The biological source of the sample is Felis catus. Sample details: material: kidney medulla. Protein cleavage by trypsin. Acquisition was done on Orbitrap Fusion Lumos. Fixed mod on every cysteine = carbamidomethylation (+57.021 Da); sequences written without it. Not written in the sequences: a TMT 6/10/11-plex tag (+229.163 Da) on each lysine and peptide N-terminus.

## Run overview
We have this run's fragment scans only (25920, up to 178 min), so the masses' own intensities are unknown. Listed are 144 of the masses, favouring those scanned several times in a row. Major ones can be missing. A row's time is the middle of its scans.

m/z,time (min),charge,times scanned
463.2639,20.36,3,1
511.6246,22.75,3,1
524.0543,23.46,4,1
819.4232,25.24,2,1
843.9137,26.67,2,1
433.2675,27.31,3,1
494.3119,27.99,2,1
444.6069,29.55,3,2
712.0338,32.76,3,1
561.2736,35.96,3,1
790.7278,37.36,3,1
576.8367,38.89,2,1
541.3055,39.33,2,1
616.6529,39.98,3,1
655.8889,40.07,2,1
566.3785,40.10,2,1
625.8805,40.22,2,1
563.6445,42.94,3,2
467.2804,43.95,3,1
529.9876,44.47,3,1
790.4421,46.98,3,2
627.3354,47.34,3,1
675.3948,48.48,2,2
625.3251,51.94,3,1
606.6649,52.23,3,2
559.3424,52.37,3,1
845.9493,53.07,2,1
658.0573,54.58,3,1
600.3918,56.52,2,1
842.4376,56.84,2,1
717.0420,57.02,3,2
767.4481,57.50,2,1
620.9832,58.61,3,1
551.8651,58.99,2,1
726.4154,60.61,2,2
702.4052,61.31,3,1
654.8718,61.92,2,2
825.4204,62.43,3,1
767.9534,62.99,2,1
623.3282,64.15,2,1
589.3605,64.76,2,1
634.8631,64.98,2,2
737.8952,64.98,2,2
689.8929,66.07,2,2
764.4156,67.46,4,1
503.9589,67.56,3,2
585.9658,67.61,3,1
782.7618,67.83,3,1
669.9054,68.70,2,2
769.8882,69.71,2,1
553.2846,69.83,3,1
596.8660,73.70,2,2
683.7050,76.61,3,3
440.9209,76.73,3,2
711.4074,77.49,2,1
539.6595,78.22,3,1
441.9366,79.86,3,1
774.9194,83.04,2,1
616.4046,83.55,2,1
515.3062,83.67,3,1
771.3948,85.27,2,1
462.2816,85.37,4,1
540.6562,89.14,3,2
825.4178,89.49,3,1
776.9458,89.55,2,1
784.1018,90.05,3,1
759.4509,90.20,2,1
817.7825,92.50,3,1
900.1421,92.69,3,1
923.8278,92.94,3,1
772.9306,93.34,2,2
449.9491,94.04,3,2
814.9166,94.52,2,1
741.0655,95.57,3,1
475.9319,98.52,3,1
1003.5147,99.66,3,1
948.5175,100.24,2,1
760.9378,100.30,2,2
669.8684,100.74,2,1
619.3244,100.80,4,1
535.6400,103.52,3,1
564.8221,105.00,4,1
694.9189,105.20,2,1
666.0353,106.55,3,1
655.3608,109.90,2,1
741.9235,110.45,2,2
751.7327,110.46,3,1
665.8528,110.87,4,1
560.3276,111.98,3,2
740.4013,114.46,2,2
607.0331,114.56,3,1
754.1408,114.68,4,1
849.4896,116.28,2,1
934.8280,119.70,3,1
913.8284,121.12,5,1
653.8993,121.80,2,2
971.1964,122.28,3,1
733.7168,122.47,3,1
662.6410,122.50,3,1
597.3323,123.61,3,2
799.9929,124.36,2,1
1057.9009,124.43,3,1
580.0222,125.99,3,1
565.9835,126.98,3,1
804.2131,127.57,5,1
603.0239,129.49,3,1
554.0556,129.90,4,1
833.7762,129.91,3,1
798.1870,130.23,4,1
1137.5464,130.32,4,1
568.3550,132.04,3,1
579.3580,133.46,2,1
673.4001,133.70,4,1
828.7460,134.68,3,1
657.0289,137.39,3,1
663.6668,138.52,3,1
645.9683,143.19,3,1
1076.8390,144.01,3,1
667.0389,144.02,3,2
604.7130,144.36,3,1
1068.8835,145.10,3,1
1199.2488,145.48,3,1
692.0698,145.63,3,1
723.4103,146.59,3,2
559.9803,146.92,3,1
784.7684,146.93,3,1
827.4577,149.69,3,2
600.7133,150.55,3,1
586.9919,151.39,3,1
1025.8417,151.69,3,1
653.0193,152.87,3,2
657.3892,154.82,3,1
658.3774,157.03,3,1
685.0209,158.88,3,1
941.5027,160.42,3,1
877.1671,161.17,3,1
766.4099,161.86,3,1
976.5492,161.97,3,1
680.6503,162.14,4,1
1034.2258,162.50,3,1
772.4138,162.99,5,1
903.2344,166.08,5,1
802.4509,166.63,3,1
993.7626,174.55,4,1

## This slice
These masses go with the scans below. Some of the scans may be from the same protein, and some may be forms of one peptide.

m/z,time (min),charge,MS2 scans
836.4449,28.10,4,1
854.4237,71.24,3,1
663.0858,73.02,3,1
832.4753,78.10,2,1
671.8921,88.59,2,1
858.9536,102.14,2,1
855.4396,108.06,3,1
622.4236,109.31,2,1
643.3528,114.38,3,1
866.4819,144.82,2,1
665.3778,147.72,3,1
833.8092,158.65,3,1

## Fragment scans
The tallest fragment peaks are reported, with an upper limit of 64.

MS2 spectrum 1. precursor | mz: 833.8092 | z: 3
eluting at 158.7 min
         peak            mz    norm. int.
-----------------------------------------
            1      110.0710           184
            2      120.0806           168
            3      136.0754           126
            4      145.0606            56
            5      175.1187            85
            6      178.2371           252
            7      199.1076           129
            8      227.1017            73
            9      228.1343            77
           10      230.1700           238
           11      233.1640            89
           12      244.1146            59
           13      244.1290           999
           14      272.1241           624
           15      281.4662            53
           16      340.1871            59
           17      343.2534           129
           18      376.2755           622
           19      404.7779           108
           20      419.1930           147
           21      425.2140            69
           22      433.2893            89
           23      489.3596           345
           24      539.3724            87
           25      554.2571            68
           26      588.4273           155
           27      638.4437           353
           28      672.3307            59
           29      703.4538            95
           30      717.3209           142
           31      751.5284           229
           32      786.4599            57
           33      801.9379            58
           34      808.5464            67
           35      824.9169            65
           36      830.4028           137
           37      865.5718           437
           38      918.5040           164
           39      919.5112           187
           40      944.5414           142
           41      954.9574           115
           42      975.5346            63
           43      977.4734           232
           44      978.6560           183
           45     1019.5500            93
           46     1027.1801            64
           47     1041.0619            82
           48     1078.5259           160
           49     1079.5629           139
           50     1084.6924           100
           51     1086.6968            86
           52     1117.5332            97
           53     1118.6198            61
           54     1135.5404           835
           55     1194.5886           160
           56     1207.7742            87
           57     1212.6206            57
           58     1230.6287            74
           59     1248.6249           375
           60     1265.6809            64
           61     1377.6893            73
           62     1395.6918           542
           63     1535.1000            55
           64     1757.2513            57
Marked peaks: y1 (376.2755); y2 (489.3596); y3 (588.4273); y4 (703.4538); y7 (1079.5629); y8 (1194.5886); b1 (343.2534); b3 (539.3724); b4 (638.4437); b5 (751.5284); b6 (808.5464); b7 (865.5718); b8 (978.6560); int(IGG) (228.1343); cleaved tag (230.1700)
Proposed sequence: LPVVIGGLLDVDCSEDVIK - high, 99%

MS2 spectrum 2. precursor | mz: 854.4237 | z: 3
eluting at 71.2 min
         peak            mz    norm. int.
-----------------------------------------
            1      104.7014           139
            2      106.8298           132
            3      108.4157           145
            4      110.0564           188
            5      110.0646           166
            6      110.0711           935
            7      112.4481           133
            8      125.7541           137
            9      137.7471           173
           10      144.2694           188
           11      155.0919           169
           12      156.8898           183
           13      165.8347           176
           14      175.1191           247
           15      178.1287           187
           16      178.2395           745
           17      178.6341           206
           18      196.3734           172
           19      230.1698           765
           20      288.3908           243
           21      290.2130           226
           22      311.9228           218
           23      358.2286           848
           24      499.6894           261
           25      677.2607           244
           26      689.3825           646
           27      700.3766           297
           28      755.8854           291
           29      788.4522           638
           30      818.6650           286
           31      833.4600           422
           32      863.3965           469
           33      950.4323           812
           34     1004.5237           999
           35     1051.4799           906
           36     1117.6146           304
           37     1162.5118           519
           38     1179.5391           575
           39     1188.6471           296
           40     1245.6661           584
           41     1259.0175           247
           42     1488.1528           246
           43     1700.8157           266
Marked peaks: y1 (175.1191); y8 (863.3965); y9 (950.4323); y10 (1051.4799); y11 (1179.5391); b1 (358.2286); b4 (689.3825); b5 (788.4522); b7 (1004.5237); b8 (1117.6146); b9 (1188.6471); b10 (1245.6661); y11-NH3 (1162.5118); imm. H (110.0711); cleaved tag (230.1698)
Proposed sequence: QPYAVSELAGHQTSAESWGTGR - high, 99%

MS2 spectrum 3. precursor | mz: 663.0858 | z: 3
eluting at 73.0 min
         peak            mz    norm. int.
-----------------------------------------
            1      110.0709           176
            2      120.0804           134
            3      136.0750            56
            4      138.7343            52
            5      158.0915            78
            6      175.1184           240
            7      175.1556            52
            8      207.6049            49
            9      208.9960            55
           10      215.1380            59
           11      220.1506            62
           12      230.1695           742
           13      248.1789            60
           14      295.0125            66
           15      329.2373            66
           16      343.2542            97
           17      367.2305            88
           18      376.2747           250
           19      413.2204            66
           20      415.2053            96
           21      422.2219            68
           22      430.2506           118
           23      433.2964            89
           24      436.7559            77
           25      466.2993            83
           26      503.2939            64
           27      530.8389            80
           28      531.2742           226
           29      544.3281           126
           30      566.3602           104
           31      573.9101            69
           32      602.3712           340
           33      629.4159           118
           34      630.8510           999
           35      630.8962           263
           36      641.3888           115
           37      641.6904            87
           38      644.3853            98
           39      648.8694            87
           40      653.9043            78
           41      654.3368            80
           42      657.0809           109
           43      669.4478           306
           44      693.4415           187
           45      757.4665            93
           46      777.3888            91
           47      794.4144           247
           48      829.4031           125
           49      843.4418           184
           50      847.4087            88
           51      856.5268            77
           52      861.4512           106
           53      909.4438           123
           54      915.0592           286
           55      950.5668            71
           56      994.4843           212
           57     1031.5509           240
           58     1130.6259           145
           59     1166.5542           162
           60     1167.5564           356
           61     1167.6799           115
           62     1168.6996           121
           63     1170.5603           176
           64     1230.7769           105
Marked peaks: y1 (376.2747); y3 (602.3712); y5^2 (530.8389); y6^2 (566.3602); y7 (1230.7769); b2 (430.2506); b4 (644.3853); b5 (757.4665); b6 (856.5268); b9^2 (693.4415); prec-H2O^3 (657.0809); cleaved tag (230.1695)
Proposed sequence: AEITLVATKPEK - high, 99%

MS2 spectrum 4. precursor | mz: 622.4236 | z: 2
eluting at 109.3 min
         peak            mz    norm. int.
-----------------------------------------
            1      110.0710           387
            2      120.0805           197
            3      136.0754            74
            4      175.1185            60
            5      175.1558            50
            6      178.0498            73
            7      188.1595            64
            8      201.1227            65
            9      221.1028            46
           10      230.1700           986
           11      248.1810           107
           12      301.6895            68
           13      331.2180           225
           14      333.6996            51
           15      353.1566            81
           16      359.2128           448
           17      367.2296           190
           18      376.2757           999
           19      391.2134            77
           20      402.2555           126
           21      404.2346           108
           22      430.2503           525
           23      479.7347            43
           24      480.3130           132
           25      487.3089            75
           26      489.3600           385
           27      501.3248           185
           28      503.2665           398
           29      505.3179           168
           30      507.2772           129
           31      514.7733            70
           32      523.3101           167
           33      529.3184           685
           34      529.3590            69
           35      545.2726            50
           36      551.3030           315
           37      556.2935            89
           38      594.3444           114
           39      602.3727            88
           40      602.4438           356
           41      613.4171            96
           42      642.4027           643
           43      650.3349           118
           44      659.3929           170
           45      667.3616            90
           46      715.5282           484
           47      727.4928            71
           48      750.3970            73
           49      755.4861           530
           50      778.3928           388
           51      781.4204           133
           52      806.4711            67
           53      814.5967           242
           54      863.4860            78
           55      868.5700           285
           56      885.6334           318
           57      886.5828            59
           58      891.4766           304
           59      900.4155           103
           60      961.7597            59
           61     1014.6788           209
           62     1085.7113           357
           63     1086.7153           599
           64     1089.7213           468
Marked peaks: y1 (376.2757); y2 (489.3600); y3 (602.4438); y4 (715.5282); y5 (814.5967); y6 (885.6334); b1 (359.2128); b2 (430.2503); b3 (529.3184); b4 (642.4027); b5 (755.4861); b6 (868.5700); a1 (331.2180); a2 (402.2555); a3 (501.3248); a5 (727.4928); prec-H2O^2 (613.4171); cleaved tag (230.1700)
Proposed sequence: EAVLLLK - high, 99%

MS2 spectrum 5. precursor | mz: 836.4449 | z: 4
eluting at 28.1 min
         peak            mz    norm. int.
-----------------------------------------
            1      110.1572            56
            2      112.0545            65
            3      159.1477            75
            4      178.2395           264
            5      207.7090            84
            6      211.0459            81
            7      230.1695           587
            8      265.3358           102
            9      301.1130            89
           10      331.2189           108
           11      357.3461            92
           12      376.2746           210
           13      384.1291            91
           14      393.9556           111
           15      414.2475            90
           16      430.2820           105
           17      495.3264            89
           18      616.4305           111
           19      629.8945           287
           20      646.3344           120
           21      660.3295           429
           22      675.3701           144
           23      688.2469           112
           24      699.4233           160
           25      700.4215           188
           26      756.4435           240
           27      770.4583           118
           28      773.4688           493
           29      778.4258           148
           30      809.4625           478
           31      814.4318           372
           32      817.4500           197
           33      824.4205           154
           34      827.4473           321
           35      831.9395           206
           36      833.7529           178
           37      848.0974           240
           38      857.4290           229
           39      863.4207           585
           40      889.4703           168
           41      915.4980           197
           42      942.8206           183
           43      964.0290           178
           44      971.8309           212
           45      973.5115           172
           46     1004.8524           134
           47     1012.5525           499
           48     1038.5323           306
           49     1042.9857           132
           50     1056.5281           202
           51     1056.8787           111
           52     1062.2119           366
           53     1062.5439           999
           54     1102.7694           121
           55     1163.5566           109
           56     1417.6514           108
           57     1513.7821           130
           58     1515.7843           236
Marked peaks: y1 (376.2746); y5 (773.4688); y8^2 (629.8945); y11^2 (809.4625); y13^2 (915.4980); y14^2 (964.0290); y15^2 (1012.5525); y15^3 (675.3701); y20^3 (817.4500); y22^3 (889.4703); y23^3 (942.8206); y24^3 (971.8309); y25^3 (1004.8524); b1 (331.2189); b2 (430.2820); b10 (1163.5566); b11^2 (660.3295); b15^2 (863.4207); b18^2 (1042.9857); b20^3 (833.7529); b21^3 (857.4290); y5-NH3 (756.4435); y6-NH3^2 (414.2475); prec-H2O^4 (831.9395); cleaved tag (230.1695)
Proposed sequence: TVSCSEGAAARPPPDTEEGKAPSVNK - high, 99%

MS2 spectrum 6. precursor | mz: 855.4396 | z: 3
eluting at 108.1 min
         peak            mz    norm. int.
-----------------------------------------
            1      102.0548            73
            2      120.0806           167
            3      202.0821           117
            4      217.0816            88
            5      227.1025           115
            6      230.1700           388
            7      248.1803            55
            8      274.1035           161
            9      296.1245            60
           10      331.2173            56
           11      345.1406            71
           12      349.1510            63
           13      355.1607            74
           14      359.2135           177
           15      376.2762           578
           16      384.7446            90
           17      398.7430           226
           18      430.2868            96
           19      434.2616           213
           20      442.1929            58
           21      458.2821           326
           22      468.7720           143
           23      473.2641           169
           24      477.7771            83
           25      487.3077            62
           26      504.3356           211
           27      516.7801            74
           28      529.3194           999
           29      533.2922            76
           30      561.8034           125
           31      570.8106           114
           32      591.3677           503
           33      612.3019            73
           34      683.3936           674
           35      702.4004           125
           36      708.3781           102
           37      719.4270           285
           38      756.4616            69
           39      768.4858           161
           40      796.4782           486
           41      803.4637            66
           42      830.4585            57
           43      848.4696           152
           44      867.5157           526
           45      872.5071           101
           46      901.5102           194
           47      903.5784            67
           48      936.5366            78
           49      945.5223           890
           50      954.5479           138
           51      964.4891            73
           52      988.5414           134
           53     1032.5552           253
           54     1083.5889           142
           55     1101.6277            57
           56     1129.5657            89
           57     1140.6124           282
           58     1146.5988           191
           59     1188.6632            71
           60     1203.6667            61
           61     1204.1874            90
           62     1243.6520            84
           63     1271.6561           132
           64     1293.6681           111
Marked peaks: y1 (376.2762); y2 (504.3356); y3 (591.3677); y4 (719.4270); y5 (848.4696); y6 (945.5223); y6^2 (473.2641); y7 (1032.5552); y7^2 (516.7801); y8 (1146.5988); y9 (1293.6681); b1 (359.2135); b2 (458.2821); b3 (529.3194); b5 (683.3936); b6 (796.4782); b7 (867.5157); b8 (954.5479); b9 (1083.5889); b10 (1140.6124); b11 (1271.6561); y2-NH3 (487.3077); y4-NH3 (702.4004); y5-H2O (830.4585); y8-NH3 (1129.5657); b8-H2O (936.5366); a1 (331.2173); a2 (430.2868); a6 (768.4858); a11 (1243.6520); int(NS) (202.0821); int(SE) (217.0816); int(PE) (227.1025); int(SEG) (274.1035); int(EQS) (345.1406); int(FNS) (349.1510); int(PEQ) (355.1607); int(SPEQ) (442.1929); imm. E (102.0548); imm. F (120.0806); cleaved tag (230.1700)
Proposed sequence: EVAPGLASEGMFNSPEQSQK - high, 99%

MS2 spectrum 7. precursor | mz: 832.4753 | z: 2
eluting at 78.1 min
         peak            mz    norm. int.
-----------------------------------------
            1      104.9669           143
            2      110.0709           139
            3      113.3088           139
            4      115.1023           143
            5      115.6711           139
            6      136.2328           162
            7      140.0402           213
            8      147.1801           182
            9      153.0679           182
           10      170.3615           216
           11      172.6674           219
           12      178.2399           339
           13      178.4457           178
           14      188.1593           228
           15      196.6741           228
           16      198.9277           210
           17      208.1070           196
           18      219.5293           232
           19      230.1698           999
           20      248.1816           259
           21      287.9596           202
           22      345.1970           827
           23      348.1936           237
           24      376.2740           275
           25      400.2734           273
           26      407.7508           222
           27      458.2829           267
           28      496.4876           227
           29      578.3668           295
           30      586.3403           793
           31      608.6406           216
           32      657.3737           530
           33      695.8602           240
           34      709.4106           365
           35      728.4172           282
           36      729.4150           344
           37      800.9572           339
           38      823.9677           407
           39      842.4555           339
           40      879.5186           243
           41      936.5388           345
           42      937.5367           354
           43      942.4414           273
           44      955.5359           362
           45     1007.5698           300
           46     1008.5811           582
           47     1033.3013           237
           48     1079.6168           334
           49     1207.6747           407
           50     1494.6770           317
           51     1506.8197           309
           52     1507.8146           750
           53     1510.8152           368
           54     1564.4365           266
Marked peaks: y1 (376.2740); y3 (578.3668); y4 (709.4106); y6 (879.5186); y7 (936.5388); y8 (1007.5698); b1 (345.1970); b2 (458.2829); b3 (586.3403); b4 (657.3737); b5 (728.4172); b7 (842.4555); b8 (955.5359); b8-H2O (937.5367); prec-NH3^2 (823.9677); cleaved tag (230.1698)
Proposed sequence: DIQAAGGIMTTK - high, 99%

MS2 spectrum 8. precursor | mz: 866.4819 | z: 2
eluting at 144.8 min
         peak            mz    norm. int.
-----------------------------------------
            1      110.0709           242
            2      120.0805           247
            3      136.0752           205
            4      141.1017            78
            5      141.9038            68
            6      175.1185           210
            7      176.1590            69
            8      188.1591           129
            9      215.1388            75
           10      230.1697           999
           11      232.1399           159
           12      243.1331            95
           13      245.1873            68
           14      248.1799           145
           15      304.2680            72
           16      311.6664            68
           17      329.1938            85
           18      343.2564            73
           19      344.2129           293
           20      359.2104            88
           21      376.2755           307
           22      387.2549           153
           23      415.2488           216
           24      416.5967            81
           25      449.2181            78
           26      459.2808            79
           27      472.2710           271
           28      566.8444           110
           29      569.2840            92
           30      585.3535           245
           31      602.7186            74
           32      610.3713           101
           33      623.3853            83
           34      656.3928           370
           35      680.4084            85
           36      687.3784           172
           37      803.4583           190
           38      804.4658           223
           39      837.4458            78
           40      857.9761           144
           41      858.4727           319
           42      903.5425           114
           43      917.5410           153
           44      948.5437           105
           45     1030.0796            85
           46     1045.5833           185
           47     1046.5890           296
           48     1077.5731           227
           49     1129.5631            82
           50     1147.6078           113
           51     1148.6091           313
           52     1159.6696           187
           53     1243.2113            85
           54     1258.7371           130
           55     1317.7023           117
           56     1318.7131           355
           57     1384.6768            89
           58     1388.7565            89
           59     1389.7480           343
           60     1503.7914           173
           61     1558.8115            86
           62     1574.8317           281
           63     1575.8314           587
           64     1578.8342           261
Marked peaks: y1 (175.1185); y2 (232.1399); y6 (687.3784); y10 (1147.6078); y12 (1317.7023); y13 (1388.7565); b1 (344.2129); b2 (415.2488); b3 (472.2710); b4 (585.3535); b5 (656.3928); b6 (803.4583); b8 (1045.5833); a2 (387.2549); prec-NH3^2 (857.9761); imm. F (120.0805); cleaved tag (230.1697)
Proposed sequence: NAGLAFIELVNEGR - high, 99%

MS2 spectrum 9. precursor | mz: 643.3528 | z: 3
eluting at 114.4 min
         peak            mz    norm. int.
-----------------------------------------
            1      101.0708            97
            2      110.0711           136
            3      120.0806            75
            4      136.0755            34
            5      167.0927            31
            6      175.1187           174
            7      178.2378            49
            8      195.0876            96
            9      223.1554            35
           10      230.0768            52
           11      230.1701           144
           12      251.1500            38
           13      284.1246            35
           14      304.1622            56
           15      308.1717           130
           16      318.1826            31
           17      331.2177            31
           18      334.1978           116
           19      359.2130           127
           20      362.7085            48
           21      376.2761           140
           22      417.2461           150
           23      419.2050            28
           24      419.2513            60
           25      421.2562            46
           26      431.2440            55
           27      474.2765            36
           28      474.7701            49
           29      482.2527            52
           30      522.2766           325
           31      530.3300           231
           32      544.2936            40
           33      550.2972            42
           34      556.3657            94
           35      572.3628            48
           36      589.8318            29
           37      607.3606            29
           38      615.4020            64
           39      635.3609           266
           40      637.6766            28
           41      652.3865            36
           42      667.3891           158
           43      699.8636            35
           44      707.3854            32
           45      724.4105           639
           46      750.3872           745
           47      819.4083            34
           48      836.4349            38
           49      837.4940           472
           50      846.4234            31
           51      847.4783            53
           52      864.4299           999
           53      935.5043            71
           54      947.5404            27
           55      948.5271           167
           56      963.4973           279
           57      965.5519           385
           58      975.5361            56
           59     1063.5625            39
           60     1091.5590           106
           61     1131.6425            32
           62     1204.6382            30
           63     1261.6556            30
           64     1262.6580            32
Marked peaks: y1 (175.1187); y2 (304.1622); y3 (417.2461); y4 (530.3300); y5 (667.3891); y5^2 (334.1978); y6 (724.4105); y6^2 (362.7085); y7 (837.4940); y7^2 (419.2513); y8 (965.5519); y10^2 (589.8318); b1 (359.2130); b2 (522.2766); b3 (635.3609); b4 (750.3872); b5 (864.4299); b6 (963.4973); b7 (1091.5590); b8 (1204.6382); b9 (1261.6556); b10^2 (699.8636); y6-NH3 (707.3854); y8-H2O (947.5404); y8-NH3 (948.5271); y8-H2O^2 (474.2765); y8-NH3^2 (474.7701); b5-H2O (846.4234); a1 (331.2177); a3 (607.3606); a5 (836.4349); a6 (935.5043); a7 (1063.5625); prec-NH3^3 (637.6766); int(GH-CO) (167.0927); int(GH) (195.0876); int(HI-CO) (223.1554); int(DN) (230.0768); int(HI) (251.1500); int(LGH) (308.1717); int(LGHI) (421.2562); imm. Q (101.0708); imm. H (110.0711); imm. Y (136.0755); cleaved tag (230.1701); b9 13C (1262.6580)
Proposed sequence: EYLDNVQLGHILER - high, 99%

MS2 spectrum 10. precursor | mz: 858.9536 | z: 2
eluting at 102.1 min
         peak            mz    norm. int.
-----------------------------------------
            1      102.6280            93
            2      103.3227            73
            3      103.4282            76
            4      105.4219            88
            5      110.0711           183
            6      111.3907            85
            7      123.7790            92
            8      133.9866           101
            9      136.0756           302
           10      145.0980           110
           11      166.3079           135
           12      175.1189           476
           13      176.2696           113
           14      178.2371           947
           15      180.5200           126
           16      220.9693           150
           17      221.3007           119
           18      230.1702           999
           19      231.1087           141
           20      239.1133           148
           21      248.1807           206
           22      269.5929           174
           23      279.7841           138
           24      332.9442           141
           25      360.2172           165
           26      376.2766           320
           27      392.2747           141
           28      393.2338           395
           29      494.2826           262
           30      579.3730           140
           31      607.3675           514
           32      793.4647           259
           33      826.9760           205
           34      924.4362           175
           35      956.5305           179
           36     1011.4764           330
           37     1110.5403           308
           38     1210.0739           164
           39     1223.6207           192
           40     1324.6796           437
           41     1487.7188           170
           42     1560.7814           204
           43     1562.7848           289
Marked peaks: y1 (175.1189); y8 (924.4362); y9 (1011.4764); y10 (1110.5403); y11 (1223.6207); y12 (1324.6796); b1 (393.2338); b2 (494.2826); b3 (607.3675); b5 (793.4647); b6 (956.5305); a3 (579.3730); imm. Y (136.0756); cleaved tag (230.1702)
Proposed sequence: YTLVSYGTGELER - high, 99%

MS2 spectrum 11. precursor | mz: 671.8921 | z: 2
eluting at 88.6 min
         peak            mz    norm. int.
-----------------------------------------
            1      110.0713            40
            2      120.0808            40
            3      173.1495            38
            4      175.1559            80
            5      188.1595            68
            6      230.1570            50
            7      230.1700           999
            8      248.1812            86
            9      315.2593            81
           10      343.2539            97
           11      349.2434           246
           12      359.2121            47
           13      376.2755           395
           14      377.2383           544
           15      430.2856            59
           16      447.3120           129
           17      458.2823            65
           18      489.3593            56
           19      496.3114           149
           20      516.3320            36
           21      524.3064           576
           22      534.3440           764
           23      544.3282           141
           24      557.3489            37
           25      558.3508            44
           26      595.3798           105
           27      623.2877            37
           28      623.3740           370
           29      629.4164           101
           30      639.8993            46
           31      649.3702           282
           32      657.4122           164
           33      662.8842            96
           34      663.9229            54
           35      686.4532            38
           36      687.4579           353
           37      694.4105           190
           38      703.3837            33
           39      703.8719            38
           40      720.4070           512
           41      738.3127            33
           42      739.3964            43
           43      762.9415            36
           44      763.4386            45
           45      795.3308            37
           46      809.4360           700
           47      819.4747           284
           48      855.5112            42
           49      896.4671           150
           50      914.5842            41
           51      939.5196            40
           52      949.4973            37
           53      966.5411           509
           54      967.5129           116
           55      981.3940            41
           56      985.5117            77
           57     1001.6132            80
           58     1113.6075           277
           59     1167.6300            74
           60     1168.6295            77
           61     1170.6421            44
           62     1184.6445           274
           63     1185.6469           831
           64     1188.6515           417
Marked peaks: y1 (376.2755); y2 (447.3120); y3 (534.3440); y4 (649.3702); y5 (720.4070); y6 (819.4747); y7 (966.5411); b1 (377.2383); b2 (524.3064); b3 (623.3740); b4 (694.4105); b5 (809.4360); b6 (896.4671); b7 (967.5129); y2-NH3 (430.2856); y3-H2O (516.3320); y5-NH3 (703.3837); b7-H2O (949.4973); a1 (349.2434); a2 (496.3114); a3 (595.3798); prec-H2O^2 (662.8842); imm. F (120.0808); cleaved tag (230.1700)
Proposed sequence: FFVADSAK - high, 99%
Looks chimeric with: ISNIPTIK, charge 2, m/z 672.44; its peaks: y2 (489.3593); b3 (544.3282); b4 (657.4122); y4 (687.4579); b6 (855.5112); y6 (914.5842); y7 (1001.6132)

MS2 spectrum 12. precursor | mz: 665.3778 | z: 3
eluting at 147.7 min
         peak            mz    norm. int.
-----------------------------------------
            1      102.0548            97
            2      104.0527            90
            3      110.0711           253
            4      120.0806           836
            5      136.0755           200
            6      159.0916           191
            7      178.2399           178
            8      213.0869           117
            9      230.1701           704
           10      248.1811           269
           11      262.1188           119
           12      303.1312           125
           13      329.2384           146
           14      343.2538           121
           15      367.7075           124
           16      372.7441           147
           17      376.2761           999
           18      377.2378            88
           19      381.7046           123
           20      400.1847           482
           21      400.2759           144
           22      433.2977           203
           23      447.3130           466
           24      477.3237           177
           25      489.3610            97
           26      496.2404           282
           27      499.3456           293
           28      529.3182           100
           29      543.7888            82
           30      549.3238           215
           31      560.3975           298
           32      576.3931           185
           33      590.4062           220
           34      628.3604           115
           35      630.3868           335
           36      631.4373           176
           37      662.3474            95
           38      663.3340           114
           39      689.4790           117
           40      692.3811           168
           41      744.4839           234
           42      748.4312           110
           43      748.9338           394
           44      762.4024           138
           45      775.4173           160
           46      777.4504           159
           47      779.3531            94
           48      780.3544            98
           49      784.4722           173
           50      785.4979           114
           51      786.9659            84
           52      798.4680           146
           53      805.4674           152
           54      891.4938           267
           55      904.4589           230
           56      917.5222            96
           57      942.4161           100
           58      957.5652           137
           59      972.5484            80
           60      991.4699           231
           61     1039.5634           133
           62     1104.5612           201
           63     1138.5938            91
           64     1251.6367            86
Marked peaks: y1 (376.2761); y3 (576.3931); y5 (744.4839); y5^2 (372.7441); b1 (329.2384); b2 (400.2759); b3 (499.3456); b4 (630.3868); b5 (777.4504); b6 (891.4938); imm. M (104.0527); imm. F (120.0806); cleaved tag (230.1701)
Proposed sequence: VAVMFNFPDPATVK - high, 98%
Looks chimeric with: TFAPEEISAMVLTK, charge 3, m/z 665.71; its peaks: y2 (477.3237); b3 (549.3238); y3 (590.4062); y4 (689.4790); b5 (775.4173); b6 (904.4589)

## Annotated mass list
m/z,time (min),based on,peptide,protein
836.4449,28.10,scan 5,TVSCSEGAAARPPPDTEEGKAPSVNK,COBLL1
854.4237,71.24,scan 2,QPYAVSELAGHQTSAESWGTGR,RPL4
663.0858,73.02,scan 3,AEITLVATKPEK,COPG2
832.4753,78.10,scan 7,DIQAAGGIMTTK,GGT1
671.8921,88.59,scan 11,FFVADSAK,SUCLG2
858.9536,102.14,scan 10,YTLVSYGTGELER,SYNPO2
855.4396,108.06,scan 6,EVAPGLASEGMFNSPEQSQK,GGT1
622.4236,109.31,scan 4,EAVLLLK,RPL4
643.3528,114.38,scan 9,EYLDNVQLGHILER,ABCD3
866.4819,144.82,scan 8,NAGLAFIELVNEGR,LRBA
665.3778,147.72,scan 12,VAVMFNFPDPATVK,LRBA
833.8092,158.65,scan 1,LPVVIGGLLDVDCSEDVIK,CLTC

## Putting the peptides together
- Scans 2 and 4: 2 peptides of Large ribosomal subunit protein uL4 (RPL4, A0ABI7XSW3). These scans cover residues 73-94 and 189-195 of its 444 residues.
- Scans 6 and 7: 2 peptides of Glutathione hydrolase (GGT1, A0ABI7Z0N0). These scans cover residues 107-126 and 239-250 of its 568 residues.
- Scans 8 and 12: 2 peptides of LPS responsive beige-like anchor protein (LRBA, A0ABI7YHW0). These scans cover residues 1871-1884 and 2164-2177 of its 2871 residues.